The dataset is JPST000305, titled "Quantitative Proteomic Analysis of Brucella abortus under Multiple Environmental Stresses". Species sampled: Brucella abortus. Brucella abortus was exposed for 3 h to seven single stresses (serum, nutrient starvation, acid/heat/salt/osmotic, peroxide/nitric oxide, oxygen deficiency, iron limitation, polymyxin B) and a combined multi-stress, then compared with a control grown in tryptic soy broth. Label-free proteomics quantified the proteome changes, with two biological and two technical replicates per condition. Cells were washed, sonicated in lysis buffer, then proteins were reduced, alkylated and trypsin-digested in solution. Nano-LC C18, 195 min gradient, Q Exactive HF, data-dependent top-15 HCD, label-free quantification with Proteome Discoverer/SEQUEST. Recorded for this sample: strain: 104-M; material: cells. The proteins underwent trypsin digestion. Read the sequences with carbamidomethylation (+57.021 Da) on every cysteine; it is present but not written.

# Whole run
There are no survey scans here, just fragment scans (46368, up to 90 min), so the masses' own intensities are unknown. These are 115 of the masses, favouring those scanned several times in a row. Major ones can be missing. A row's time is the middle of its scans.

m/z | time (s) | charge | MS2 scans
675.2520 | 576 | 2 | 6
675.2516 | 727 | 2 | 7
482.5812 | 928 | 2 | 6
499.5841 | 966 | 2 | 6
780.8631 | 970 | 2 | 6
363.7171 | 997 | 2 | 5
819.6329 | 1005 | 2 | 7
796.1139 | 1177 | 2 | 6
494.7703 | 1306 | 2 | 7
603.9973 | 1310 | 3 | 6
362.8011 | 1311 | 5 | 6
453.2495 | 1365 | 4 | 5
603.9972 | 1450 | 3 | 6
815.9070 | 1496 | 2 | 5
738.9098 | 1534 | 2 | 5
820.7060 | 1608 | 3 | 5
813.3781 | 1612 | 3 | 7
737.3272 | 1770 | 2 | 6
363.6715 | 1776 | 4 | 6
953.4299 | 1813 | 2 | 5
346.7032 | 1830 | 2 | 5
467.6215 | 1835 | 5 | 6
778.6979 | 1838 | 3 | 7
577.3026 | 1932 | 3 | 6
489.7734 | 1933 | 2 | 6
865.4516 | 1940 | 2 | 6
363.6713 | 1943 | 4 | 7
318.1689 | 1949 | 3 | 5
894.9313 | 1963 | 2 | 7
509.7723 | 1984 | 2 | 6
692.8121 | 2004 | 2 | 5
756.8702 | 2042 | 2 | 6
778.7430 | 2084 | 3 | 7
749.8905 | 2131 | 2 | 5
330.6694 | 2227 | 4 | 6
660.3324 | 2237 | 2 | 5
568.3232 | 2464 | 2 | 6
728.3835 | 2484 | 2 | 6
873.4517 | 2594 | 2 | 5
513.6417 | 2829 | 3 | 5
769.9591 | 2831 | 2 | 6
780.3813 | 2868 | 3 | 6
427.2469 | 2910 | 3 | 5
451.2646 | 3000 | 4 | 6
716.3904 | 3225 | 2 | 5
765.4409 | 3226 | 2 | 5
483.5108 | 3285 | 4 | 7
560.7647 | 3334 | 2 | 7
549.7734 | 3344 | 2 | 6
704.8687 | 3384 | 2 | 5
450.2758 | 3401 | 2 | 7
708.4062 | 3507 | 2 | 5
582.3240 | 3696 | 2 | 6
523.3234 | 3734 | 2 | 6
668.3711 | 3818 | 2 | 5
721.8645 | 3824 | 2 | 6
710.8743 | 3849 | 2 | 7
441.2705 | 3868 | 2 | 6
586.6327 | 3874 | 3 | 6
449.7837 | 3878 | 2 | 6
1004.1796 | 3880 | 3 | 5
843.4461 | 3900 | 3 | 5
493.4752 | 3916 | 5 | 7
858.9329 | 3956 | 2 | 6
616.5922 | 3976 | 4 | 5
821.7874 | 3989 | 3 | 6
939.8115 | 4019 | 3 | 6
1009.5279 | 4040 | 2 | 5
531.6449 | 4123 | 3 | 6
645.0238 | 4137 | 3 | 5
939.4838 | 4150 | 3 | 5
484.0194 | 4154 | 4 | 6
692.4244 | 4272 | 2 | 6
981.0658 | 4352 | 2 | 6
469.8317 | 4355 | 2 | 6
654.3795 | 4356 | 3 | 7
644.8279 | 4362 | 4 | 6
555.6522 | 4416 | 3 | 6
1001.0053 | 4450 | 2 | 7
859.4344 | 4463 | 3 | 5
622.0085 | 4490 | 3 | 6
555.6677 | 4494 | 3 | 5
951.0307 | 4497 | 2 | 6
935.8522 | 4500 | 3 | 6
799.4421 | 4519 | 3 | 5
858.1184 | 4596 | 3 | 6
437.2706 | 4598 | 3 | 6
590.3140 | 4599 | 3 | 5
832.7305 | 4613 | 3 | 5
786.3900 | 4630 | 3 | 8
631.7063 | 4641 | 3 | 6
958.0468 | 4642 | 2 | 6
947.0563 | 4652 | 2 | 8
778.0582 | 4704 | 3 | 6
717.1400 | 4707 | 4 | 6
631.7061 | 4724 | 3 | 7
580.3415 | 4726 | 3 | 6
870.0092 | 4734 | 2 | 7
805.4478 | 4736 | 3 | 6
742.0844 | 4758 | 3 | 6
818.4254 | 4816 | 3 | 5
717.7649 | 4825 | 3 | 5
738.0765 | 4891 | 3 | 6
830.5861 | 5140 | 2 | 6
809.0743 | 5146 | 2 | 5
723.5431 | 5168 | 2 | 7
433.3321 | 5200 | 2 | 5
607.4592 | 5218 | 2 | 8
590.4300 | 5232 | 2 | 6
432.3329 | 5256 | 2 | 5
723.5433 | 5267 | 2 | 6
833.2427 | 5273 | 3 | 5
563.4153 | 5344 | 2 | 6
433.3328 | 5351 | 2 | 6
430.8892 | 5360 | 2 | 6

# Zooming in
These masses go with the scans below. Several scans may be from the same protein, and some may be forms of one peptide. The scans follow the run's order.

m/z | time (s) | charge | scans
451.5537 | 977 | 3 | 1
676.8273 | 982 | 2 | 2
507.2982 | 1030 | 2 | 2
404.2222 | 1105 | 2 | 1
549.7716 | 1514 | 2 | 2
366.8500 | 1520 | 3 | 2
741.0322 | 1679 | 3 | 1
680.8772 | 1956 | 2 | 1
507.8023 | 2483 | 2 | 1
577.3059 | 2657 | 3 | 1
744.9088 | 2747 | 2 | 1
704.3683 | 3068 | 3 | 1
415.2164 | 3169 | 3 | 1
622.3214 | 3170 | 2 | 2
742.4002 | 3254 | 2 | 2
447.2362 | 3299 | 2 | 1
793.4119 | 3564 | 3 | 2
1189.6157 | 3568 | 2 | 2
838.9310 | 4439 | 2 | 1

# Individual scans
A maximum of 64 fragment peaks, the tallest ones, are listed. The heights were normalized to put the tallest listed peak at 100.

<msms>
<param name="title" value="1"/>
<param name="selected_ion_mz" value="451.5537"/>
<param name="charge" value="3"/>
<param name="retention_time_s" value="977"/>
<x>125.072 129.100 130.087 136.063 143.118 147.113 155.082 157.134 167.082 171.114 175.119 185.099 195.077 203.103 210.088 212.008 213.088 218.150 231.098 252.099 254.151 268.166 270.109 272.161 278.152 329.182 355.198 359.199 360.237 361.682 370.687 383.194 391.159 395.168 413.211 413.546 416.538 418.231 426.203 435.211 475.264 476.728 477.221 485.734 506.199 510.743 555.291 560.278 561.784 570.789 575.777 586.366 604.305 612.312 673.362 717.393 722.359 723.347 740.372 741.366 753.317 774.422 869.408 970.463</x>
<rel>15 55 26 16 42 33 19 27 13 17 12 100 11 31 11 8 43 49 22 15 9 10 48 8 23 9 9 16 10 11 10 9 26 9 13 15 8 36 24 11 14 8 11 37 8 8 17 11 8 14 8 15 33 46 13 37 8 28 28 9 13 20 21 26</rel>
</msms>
Match: DPGLTEQGHAEAK (99%)
Assigned peaks:
ion	m/z
y1	147.113
y2	218.150
y4	418.231
y5	555.291
y5++	278.152
y6	612.312
y7	740.372
y7++	370.687
y8	869.408
y8++	435.211
y9	970.463
y9++	485.734
y11++	570.789
y12+++	413.211
b2	213.088
b3	270.109
b4	383.194
y1-NH3	130.087
y3-H2O	329.182
y7-H2O	722.359
y7-NH3	723.347
y7-H2O++	361.682
y8-H2O++	426.203
y9-H2O++	476.728
y9-NH3++	477.221
y11-H2O++	561.784
b2-H2O	195.077
b3-H2O	252.099
a4	355.198
int. GL-CO	143.118
int. PG	155.082
int. GL	171.114
int. TE-CO	203.103
int. TE	231.098
int. GLT-H2O	254.151
int. PGL	268.166
int. GLT	272.161
int. GHAE	395.168
y12+++ iso1	413.546

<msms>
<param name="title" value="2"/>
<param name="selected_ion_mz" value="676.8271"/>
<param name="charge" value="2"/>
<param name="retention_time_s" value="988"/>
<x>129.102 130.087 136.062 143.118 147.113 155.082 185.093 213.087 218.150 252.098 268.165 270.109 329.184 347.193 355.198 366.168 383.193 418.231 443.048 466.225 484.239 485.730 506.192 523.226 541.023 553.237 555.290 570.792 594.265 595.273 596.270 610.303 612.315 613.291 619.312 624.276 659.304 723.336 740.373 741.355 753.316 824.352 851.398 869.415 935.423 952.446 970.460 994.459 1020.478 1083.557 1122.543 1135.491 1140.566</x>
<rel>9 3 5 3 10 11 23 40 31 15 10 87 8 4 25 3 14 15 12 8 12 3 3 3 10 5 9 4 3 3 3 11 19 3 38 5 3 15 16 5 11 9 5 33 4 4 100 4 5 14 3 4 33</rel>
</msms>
The same neutral mass as scan 1, at another charge and at about the same time. Shared peaks include that scan's y4, y5, y6, y7, y8, y9, y9++ and y11++.
Match: DPGLTEQGHAEAK (99%)
Assigned peaks:
ion	m/z
y1	147.113
y2	218.150
y3	347.193
y4	418.231
y5	555.290
y6	612.315
y7	740.373
y8	869.415
y9	970.460
y9++	485.730
y10	1083.557
y11	1140.566
y11++	570.792
y12++	619.312
b2	213.087
b3	270.109
b4	383.193
b5	484.239
b6	613.291
b9	935.423
b11	1135.491
y1-H2O	129.102
y1-NH3	130.087
y3-H2O	329.184
y8-H2O	851.398
y9-H2O	952.446
y11-H2O	1122.543
y12-H2O++	610.303
b3-H2O	252.098
b5-H2O	466.225
b6-H2O	595.273
b7-H2O	723.336
a2	185.093
a4	355.198
int. PG	155.082
int. PGL	268.165

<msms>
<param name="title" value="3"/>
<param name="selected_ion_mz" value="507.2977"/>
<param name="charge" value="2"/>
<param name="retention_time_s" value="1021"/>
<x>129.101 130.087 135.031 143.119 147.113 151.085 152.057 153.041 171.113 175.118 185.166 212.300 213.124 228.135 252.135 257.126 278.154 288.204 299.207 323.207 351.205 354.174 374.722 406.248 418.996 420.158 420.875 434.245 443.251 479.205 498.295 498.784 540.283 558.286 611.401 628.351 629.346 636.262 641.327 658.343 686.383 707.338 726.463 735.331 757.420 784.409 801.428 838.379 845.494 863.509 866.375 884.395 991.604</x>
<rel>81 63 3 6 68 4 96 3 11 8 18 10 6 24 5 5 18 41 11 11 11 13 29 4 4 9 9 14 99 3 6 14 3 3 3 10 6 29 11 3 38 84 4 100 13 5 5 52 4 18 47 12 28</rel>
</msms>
Match: no reliable match

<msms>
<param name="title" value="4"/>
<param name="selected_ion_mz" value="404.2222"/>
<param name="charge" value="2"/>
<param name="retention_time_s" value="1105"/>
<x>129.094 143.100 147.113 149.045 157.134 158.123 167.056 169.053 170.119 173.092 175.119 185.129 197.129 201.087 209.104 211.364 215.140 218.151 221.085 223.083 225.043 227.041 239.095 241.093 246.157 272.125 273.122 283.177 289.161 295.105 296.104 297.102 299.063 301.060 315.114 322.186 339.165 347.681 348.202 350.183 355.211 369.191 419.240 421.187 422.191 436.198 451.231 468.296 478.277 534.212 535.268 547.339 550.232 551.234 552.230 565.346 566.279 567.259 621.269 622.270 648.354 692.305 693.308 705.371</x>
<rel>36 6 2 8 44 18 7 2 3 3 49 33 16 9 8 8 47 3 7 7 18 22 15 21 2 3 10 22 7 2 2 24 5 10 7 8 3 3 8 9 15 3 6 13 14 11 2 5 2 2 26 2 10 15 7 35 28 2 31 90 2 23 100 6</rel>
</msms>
Match: unknown

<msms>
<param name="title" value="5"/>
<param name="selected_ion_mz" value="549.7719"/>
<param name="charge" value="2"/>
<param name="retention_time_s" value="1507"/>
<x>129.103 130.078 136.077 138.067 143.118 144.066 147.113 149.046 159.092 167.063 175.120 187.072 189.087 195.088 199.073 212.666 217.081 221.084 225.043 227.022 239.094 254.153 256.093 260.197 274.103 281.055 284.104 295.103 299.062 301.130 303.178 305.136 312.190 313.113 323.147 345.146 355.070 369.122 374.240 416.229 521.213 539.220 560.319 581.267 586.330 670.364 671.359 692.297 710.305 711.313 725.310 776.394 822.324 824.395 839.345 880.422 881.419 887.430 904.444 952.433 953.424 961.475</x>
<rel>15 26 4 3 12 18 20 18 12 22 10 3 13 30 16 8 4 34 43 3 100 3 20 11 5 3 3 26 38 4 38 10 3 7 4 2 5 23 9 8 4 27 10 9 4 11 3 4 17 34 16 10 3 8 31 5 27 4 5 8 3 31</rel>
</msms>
Match: HGQSEWNLK (99%)
Assigned peaks:
ion	m/z
y1	147.113
y2	260.197
y3	374.240
y4	560.319
y6	776.394
y7	904.444
y8	961.475
b2	195.088
b3	323.147
b5	539.220
b6	725.310
b7	839.345
b8	952.433
y1-H2O	129.103
y5-H2O	671.359
y7-NH3	887.430
b3-H2O	305.136
b5-H2O	521.213
b7-NH3	822.324
immonium W	159.092

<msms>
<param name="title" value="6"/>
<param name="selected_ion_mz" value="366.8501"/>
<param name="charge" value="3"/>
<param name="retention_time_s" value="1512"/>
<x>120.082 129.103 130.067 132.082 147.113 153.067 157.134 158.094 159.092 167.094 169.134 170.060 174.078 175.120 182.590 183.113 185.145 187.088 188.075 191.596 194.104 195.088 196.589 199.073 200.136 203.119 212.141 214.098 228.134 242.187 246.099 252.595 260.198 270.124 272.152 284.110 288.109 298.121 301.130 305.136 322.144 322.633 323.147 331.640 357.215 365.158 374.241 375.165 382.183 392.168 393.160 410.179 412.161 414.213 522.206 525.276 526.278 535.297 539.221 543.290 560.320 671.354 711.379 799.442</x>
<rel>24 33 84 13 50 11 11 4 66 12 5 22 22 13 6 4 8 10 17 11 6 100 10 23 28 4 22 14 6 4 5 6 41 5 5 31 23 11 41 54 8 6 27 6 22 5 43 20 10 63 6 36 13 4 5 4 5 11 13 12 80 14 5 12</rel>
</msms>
The same neutral mass as scan 5, in a different charge state and at about the same time. Recurring here: that scan's b2, b3, b5, y1, y2, y3 and y4.
Match: HGQSEWNLK (99%)
Assigned peaks:
ion	m/z
y1	147.113
y2	260.198
y3	374.241
y4	560.320
b2	195.088
b3	323.147
b4	410.179
b5	539.221
y1-H2O	129.103
y2-H2O	242.187
y3-NH3	357.215
y4-NH3	543.290
y4-NH3++	272.152
y5-H2O	671.354
b3-H2O	305.136
b4-H2O	392.168
b4-H2O++	196.589
a2	167.094
a4	382.183
int. NL	228.134
int. WN	301.130
int. WNL	414.213
immonium W	159.092

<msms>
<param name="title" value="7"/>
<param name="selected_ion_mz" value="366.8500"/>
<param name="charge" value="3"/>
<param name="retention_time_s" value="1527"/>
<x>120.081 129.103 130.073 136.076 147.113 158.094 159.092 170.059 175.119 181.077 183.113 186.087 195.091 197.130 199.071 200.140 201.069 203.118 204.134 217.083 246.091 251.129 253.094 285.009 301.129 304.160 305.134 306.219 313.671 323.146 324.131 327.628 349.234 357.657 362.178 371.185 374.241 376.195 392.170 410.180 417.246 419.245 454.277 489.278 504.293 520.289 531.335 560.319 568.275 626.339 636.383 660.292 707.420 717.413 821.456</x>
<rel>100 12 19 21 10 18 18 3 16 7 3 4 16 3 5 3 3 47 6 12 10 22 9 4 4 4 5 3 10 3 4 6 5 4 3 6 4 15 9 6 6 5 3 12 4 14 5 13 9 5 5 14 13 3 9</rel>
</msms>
The same precursor as scan 6 and at about the same time. The peaks in common include scan 6's b2, b3, b4, y1, y3 and y4.
Match: HGQSEWNLK (90%)
Assigned peaks:
ion	m/z
y1	147.113
y3	374.241
y4	560.319
b2	195.091
b3	323.146
b4	410.180
y1-H2O	129.103
b3-H2O	305.134
b4-H2O	392.170
immonium W	159.092

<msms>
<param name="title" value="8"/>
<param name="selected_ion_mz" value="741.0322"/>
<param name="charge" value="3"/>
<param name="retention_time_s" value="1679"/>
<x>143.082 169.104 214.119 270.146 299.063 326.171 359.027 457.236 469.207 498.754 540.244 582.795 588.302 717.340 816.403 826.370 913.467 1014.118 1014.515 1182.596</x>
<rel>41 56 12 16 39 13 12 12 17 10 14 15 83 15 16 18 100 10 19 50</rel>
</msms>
Match: AAAPADGQAASQPATPVEPSAGEK (90%)
Assigned peaks:
ion	m/z
y6	588.302
y7	717.340
y8	816.403
y9	913.467
y9++	457.236
y10	1014.515
y12	1182.596
b2	143.082
b3	214.119
y10-H2O++	498.754
y12-H2O++	582.795
int. PAT	270.146
int. PVE	326.171
int. PADGQ	469.207
int. PADGQA	540.244

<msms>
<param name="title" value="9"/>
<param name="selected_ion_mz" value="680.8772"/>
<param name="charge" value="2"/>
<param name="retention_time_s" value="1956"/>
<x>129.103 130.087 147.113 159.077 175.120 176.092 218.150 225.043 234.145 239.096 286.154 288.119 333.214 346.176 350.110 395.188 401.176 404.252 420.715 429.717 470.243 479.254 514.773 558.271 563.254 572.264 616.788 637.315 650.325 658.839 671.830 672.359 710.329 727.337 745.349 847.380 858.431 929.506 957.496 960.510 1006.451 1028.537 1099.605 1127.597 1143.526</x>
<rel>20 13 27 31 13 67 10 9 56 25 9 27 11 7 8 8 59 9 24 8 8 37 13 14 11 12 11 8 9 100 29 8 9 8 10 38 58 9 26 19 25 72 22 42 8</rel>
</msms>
Match: REN(+0.98)GSVTLVAVSK (98%)
Assigned peaks:
ion	m/z
y1	147.113
y2	234.145
y3	333.214
y4	404.252
b2	286.154
b3	401.176
b7	745.349
b8	858.431
b8++	429.717
b9	957.496
b9++	479.254
b10	1028.537
b10++	514.773
b11	1127.597
y1-H2O	129.103
y1-NH3	130.087
b7-H2O	727.337
b8-H2O++	420.715
b9-H2O++	470.243
a9	929.506
a11	1099.605
precursor-NH3++	672.359

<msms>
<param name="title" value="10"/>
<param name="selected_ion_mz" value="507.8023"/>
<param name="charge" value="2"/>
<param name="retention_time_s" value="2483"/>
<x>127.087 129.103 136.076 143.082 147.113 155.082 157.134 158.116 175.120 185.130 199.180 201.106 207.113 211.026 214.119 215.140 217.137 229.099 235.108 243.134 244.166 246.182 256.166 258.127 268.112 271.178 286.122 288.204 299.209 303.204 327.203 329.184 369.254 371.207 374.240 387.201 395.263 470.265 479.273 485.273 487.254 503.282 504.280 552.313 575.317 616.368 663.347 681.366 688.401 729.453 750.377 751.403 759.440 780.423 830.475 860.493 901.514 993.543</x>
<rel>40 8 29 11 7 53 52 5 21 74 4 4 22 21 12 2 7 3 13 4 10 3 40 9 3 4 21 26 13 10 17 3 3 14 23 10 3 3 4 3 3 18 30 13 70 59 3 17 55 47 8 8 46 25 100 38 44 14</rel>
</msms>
Match: IAAALASEIR (99%)
Assigned peaks:
ion	m/z
y1	175.120
y2	288.204
y4	504.280
y5	575.317
y6	688.401
y7	759.440
y8	830.475
y9	901.514
b2	185.130
b3	256.166
b4	327.203
y2-NH3	271.178
y4-NH3	487.254
a2	157.134
a4	299.209
int. AA	143.082
int. AAA	214.119
int. EI-CO	215.140
int. EI	243.134
Looks chimeric with: GPMIIEAGVK, charge 2, m/z 507.79; its peaks: y1 147.113, b2 155.082, y2 246.182, b3 286.122, y3 303.204, y4 374.240, y5 503.282, y6 616.368, y7 729.453, y8 860.493

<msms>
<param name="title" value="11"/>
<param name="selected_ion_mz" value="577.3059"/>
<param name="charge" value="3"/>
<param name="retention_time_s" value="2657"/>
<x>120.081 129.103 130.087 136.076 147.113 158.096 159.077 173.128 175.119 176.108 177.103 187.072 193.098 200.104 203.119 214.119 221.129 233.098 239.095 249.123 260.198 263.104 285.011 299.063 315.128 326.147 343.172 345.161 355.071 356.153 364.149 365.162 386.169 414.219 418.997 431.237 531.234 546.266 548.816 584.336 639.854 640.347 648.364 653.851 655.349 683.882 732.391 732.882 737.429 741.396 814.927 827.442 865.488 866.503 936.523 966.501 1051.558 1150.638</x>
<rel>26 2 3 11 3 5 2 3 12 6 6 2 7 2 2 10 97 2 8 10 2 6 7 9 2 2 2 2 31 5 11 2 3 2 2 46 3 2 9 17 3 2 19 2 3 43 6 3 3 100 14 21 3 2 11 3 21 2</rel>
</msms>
Match: TFDAQAIRPALDAGQR (99%)
Assigned peaks:
ion	m/z
y1	175.119
y4	431.237
y5	546.266
y8	827.442
y8++	414.219
y10++	548.816
y11++	584.336
y12++	648.364
y13++	683.882
y14++	741.396
y15++	814.927
b2	249.123
b3	364.149
y1-NH3	158.096
y3-NH3	343.172
y9-NH3	966.501
y11-NH3	1150.638
y12-NH3++	639.854
y14-H2O++	732.391
y14-NH3++	732.882
a2	221.129
int. DA-CO	159.077
int. DA	187.072
int. AQ	200.104
int. FD	263.104
int. DAQ	315.128
int. DAQA	386.169
immonium F	120.081

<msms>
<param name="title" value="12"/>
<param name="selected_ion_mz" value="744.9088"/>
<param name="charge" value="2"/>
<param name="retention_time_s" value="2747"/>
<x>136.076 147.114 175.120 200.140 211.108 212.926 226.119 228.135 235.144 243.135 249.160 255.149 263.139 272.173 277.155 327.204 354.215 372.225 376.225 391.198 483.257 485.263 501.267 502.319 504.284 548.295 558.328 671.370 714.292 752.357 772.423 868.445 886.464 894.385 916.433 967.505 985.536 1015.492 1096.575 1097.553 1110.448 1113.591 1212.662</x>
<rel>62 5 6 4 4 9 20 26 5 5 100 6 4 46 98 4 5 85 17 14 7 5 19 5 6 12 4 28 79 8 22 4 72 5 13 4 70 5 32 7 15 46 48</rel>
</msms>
Match: LYVQVNTGLEPQK (99%)
Assigned peaks:
ion	m/z
y1	147.114
y3	372.225
y4	501.267
y6	671.370
y7	772.423
y8	886.464
y9	985.536
y10	1113.591
y11	1212.662
b2	277.155
b3	376.225
b4	504.284
y3-H2O	354.215
y4-H2O	483.257
y10-NH3	1096.575
y10-H2O++	548.295
a2	249.160
int. VQ-CO	200.140
int. PQ	226.119
int. VQ	228.135
int. YV-CO	235.144
int. LE	243.135
int. YV	263.139
int. VQV	327.204
int. YVQ	391.198
immonium Y	136.076

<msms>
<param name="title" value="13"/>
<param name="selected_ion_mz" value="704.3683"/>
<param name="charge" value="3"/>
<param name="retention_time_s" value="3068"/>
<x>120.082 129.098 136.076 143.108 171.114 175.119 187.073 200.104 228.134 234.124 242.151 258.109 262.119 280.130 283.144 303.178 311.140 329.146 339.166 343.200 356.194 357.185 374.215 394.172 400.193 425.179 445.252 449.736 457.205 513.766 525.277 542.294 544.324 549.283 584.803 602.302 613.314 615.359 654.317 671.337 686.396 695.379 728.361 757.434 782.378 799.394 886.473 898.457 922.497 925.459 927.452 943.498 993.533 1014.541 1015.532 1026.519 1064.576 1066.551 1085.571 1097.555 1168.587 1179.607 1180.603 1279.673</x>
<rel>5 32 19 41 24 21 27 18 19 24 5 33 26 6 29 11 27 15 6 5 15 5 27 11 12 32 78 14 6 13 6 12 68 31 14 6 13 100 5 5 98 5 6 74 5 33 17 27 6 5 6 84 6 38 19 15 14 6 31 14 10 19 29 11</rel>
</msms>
Match: AVGQSVEQVQAAGEAAAVAAQR (99%)
Assigned peaks:
ion	m/z
y1	175.119
y2	303.178
y3	374.215
y4	445.252
y5	544.324
y6	615.359
y7	686.396
y8	757.434
y9	886.473
y10	943.498
y11	1014.541
y12	1085.571
b2	171.114
b3	228.134
b4	356.194
b6	542.294
b7	671.337
b8	799.394
b9	898.457
b10	1026.519
b11	1097.555
b12	1168.587
y3-NH3	357.185
b4-NH3	339.166
b7-NH3	654.317
int. GE	187.073
int. QA	200.104
int. AAV	242.151
int. EQ	258.109
int. AAGE	329.146

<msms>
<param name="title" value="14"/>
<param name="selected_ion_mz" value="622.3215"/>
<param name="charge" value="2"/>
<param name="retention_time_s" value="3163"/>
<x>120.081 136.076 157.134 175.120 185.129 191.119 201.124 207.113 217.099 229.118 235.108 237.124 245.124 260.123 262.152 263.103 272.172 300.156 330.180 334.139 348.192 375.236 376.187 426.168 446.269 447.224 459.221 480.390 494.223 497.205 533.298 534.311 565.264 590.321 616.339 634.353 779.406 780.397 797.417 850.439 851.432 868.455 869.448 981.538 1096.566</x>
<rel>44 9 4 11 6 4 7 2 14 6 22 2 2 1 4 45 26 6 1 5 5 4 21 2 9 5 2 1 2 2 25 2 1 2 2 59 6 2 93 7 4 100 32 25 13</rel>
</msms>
Match: FDIAYTSALSR (99%)
Assigned peaks:
ion	m/z
y1	175.120
y2	262.152
y3	375.236
y4	446.269
y6	634.353
y7	797.417
y8	868.455
y9	981.538
y10	1096.566
b2	263.103
b3	376.187
b4	447.224
y2-NH3	245.124
y6-H2O	616.339
y7-H2O	779.406
y7-NH3	780.397
y8-H2O	850.439
y8-NH3	851.432
a2	235.108
a3	348.192
int. IA-CO	157.134
int. IA	185.129
int. LS	201.124
int. DI	229.118
int. TSA	260.123
int. DIA	300.156
immonium F	120.081
immonium Y	136.076

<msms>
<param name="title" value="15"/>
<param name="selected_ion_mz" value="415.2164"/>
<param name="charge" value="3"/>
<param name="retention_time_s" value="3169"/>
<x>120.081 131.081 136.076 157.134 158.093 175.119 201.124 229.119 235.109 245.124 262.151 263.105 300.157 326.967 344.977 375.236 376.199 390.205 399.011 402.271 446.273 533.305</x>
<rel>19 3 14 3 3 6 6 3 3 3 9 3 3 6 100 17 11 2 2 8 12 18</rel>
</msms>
The same neutral mass as scan 14, in a different charge state and at about the same time. Recurring here: that scan's b2, y1, y2, y3 and y4.
Match: FDIAYTSALSR (99%)
Assigned peaks:
ion	m/z
y1	175.119
y2	262.151
y3	375.236
y4	446.273
y5	533.305
b2	263.105
y1-NH3	158.093
y2-NH3	245.124
y7-H2O++	390.205
a2	235.109
int. LS	201.124
int. DI	229.119
int. DIA	300.157
immonium F	120.081
immonium Y	136.076

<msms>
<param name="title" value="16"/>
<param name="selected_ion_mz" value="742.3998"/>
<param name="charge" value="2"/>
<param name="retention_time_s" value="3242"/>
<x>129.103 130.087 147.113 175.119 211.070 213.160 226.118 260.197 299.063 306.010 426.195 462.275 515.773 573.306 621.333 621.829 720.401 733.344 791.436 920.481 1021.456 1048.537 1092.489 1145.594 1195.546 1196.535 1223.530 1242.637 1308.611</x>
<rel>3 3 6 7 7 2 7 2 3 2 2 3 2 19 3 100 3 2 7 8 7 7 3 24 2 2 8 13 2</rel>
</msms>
Match: AGIPPQEAVAFVER (99%)
Assigned peaks:
ion	m/z
y1	175.119
y5	621.333
y6	720.401
y7	791.436
y8	920.481
y9	1048.537
y10	1145.594
y10++	573.306
y11	1242.637
y11++	621.829
y9-H2O++	515.773
int. PQ	226.118
int. PQEA	426.195

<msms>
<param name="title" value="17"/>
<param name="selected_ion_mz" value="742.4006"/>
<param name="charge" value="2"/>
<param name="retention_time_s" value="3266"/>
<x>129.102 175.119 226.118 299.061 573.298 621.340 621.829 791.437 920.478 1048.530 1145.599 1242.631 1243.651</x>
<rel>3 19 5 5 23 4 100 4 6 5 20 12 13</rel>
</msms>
Same precursor as scan 16 and at about the same time. Shared peaks include that scan's y5, y7, y8, y9, y10, y10++, y11 and y11++.
Match: AGIPPQEAVAFVER (99%)
Assigned peaks:
ion	m/z
y1	175.119
y5	621.340
y7	791.437
y8	920.478
y9	1048.530
y10	1145.599
y10++	573.298
y11	1242.631
y11++	621.829
int. PQ	226.118

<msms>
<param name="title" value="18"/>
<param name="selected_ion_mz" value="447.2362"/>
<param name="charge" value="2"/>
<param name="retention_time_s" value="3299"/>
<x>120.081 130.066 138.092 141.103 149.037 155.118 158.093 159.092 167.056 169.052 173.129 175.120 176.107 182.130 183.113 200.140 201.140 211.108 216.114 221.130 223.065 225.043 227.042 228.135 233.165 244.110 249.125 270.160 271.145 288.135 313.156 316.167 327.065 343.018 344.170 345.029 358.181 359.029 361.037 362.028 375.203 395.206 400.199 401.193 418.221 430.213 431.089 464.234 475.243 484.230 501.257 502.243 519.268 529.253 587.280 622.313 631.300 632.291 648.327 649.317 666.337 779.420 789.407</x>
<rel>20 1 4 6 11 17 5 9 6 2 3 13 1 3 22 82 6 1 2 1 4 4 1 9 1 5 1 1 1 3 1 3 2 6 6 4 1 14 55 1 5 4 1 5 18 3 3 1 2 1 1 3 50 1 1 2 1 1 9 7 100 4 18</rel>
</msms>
Match: NLFTGWR (99%)
Assigned peaks:
ion	m/z
y1	175.120
y3	418.221
y4	519.268
y5	666.337
y6	779.420
b2	228.135
b3	375.203
y1-NH3	158.093
y2-NH3	344.170
y3-NH3	401.193
y4-H2O	501.257
y4-NH3	502.243
y5-H2O	648.327
y5-NH3	649.317
b2-NH3	211.108
b3-NH3	358.181
a2	200.140
int. GW-CO	216.114
int. FT-CO	221.130
int. GW	244.110
int. FT	249.125
immonium F	120.081
immonium W	159.092

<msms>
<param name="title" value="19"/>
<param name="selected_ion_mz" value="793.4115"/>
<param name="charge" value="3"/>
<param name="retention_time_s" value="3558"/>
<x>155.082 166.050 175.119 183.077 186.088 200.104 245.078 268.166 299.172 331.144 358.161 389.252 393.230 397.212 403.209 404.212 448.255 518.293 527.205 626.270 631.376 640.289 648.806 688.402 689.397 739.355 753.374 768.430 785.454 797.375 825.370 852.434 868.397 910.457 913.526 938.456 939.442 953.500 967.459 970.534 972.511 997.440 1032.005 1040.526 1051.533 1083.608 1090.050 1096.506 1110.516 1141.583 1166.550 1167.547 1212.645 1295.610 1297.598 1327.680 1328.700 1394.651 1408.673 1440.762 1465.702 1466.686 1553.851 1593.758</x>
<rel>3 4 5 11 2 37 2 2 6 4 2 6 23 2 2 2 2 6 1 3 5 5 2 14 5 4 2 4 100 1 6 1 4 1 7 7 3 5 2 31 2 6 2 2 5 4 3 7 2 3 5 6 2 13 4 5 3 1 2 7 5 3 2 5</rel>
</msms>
Match: AQVTCQHILDELGQPGLETIR (99%)
Assigned peaks:
ion	m/z
y1	175.119
y3	389.252
y4	518.293
y5	631.376
y6	688.402
y7	785.454
y7++	393.230
y8	913.526
y9	970.534
y10	1083.608
y11	1212.645
y12	1327.680
y13	1440.762
y14	1553.851
y18++	1040.526
y19++	1090.050
b2	200.104
b3	299.172
b7	825.370
b8	938.456
b9	1051.533
b10	1166.550
b11	1295.610
b12	1408.673
b13	1465.702
b14	1593.758
b14++	797.375
y7-NH3	768.430
y8-H2O++	448.255
y9-NH3	953.500
y18-NH3++	1032.005
b2-NH3	183.077
a8	910.457
int. PG	155.082
int. GQ	186.088
int. DE	245.078
int. PGL	268.166
int. LDE	358.161
int. TCQH	527.205
b10 iso1	1167.547

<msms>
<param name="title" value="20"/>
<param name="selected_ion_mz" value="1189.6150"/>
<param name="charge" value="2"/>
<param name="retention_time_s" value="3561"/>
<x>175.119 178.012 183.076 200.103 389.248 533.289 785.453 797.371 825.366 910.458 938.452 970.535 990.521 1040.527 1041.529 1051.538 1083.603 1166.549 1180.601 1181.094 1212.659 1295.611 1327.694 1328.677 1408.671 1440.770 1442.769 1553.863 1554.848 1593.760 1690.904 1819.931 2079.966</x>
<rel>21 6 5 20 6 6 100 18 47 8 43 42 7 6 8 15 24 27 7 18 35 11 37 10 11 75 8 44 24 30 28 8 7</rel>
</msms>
The same neutral mass as scan 19, at another charge and at about the same time. Recurring here: scan 19's y7, y9, y10, y11, y12, y13, y14 and y18++.
Match: AQVTCQHILDELGQPGLETIR (99%)
Assigned peaks:
ion	m/z
y1	175.119
y3	389.248
y7	785.453
y9	970.535
y10	1083.603
y11	1212.659
y12	1327.694
y13	1440.770
y14	1553.863
y15	1690.904
y18++	1040.527
b2	200.103
b7	825.366
b8	938.452
b9	1051.538
b10	1166.549
b11	1295.611
b12	1408.671
b14	1593.760
b2-NH3	183.076
a7	797.371
a8	910.458
precursor-H2O++	1180.601
precursor-NH3++	1181.094

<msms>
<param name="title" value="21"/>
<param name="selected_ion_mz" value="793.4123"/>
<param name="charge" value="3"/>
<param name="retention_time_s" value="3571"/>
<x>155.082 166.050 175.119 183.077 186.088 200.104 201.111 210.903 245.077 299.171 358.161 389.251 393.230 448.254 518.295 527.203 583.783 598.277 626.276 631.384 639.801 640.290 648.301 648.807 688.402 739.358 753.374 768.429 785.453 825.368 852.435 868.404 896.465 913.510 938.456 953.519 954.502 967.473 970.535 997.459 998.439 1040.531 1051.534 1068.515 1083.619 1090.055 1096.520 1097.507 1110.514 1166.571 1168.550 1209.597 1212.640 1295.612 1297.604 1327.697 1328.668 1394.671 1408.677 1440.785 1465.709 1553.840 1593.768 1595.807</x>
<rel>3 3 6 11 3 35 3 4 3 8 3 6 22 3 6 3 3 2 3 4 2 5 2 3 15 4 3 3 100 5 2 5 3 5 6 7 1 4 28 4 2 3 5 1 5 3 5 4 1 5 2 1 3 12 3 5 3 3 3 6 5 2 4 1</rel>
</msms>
The same neutral mass as scan 20, at another charge and at about the same time. The peaks in common include scan 20's y7, y9, y10, y11, y12, y13, y14 and y18++.
Match: AQVTCQHILDELGQPGLETIR (99%)
Assigned peaks:
ion	m/z
y1	175.119
y3	389.251
y4	518.295
y5	631.384
y6	688.402
y7	785.453
y7++	393.230
y8	913.510
y9	970.535
y10	1083.619
y11	1212.640
y12	1327.697
y13	1440.785
y14	1553.840
y18++	1040.531
y19++	1090.055
b2	200.104
b3	299.171
b7	825.368
b8	938.456
b9	1051.534
b10	1166.571
b10++	583.783
b11	1295.612
b11++	648.301
b12	1408.677
b13	1465.709
b14	1593.768
y7-NH3	768.429
y8-H2O++	448.254
y9-NH3	953.519
b2-NH3	183.077
b11-NH3++	639.801
int. PG	155.082
int. GQ	186.088
int. DE	245.077
int. LDE	358.161
int. TCQH	527.203
b11++ iso1	648.807

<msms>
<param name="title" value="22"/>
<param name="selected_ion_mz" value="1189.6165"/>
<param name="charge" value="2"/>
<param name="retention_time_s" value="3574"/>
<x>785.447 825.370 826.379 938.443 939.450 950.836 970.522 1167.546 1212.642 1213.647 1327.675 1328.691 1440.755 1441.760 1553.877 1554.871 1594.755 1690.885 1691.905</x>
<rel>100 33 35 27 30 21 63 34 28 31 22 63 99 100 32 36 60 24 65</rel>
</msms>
Same precursor as scan 20 and at about the same time. Shared peaks include scan 20's b7, b8, y7, y9, y11, y12, y13 and y15.
Match: AQVTCQHILDELGQPGLETIR (90%)
Assigned peaks:
ion	m/z
y7	785.447
y9	970.522
y11	1212.642
y12	1327.675
y13	1440.755
y15	1690.885
b7	825.370
b8	938.443
b8 iso1	939.450
y11 iso1	1213.647
y13 iso1	1441.760

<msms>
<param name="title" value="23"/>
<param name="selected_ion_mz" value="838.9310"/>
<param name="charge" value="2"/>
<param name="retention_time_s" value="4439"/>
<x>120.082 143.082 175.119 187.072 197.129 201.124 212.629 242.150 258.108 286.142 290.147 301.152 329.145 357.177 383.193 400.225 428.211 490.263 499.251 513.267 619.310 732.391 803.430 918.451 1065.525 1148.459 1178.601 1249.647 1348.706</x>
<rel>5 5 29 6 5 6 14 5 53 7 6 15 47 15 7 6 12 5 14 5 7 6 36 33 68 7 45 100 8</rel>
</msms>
Match: AADAVALFDAIETVDR (99%)
Assigned peaks:
ion	m/z
y1	175.119
y2	290.147
y4	490.263
y5	619.310
y6	732.391
y7	803.430
y8	918.451
y9	1065.525
y10	1178.601
y11	1249.647
y12	1348.706
b2	143.082
b3	258.108
b4	329.145
b5	428.211
b6	499.251
a4	301.152
int. AD	187.072
int. TV	201.124
int. AVA	242.150
int. DAV	286.142
int. ADAV	357.177
immonium F	120.082

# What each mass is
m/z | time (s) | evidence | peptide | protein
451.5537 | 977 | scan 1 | DPGLTEQGHAEAK | gpmA
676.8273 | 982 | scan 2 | DPGLTEQGHAEAK | gpmA
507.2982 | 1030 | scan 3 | unassigned | -
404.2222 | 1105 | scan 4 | unassigned | -
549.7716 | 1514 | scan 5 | HGQSEWNLK | gpmA
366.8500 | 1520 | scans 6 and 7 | HGQSEWNLK | gpmA
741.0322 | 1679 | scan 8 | AAAPADGQAASQPATPVEPSAGEK | Antifreeze protein, type I (Q57C63)
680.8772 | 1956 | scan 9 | REN(+0.98)GSVTLVAVSK | Pyridoxal phosphate homeostasis protein (Q57B79)
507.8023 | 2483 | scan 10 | IAAALASEIR | Pyridoxal phosphate homeostasis protein (Q57B79)
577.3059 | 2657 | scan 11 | TFDAQAIRPALDAGQR | Pyridoxal phosphate homeostasis protein (Q57B79)
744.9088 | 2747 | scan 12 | LYVQVNTGLEPQK | Pyridoxal phosphate homeostasis protein (Q57B79)
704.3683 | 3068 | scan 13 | AVGQSVEQVQAAGEAAAVAAQR | Antifreeze protein, type I (Q57C63)
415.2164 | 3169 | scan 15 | FDIAYTSALSR | gpmA
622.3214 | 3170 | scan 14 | FDIAYTSALSR | gpmA
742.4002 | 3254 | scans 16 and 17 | AGIPPQEAVAFVER | Pyridoxal phosphate homeostasis protein (Q57B79)
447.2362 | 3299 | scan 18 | NLFTGWR | gpmA
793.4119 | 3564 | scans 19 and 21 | AQVTCQHILDELGQPGLETIR | gpmA
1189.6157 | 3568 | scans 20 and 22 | AQVTCQHILDELGQPGLETIR | gpmA
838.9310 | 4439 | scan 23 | AADAVALFDAIETVDR | Pyridoxal phosphate homeostasis protein (Q57B79)

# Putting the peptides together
- Scans 1, 2, 5, 6, 7, 14, 15, 18, 19, 20, 21 and 22: 5 peptides of 2,3-bisphosphoglycerate-dependent phosphoglycerate mutase (gpmA, Q576R3). These scans cover residues 10-38 and 51-82 of its 206 residues.
- Scans 8 and 13: 2 peptides of Antifreeze protein, type I (BruAb1_1441, Q57C63). These scans cover residues 45-68 and 105-126 of its 134 residues.
- Scans 9, 10, 11, 12, 16, 17 and 23: 6 peptides of Pyridoxal phosphate homeostasis protein (BruAb1_1788, Q57B79). These scans cover residues 24-52, 89-104, 107-116 and 124-150 of its 226 residues.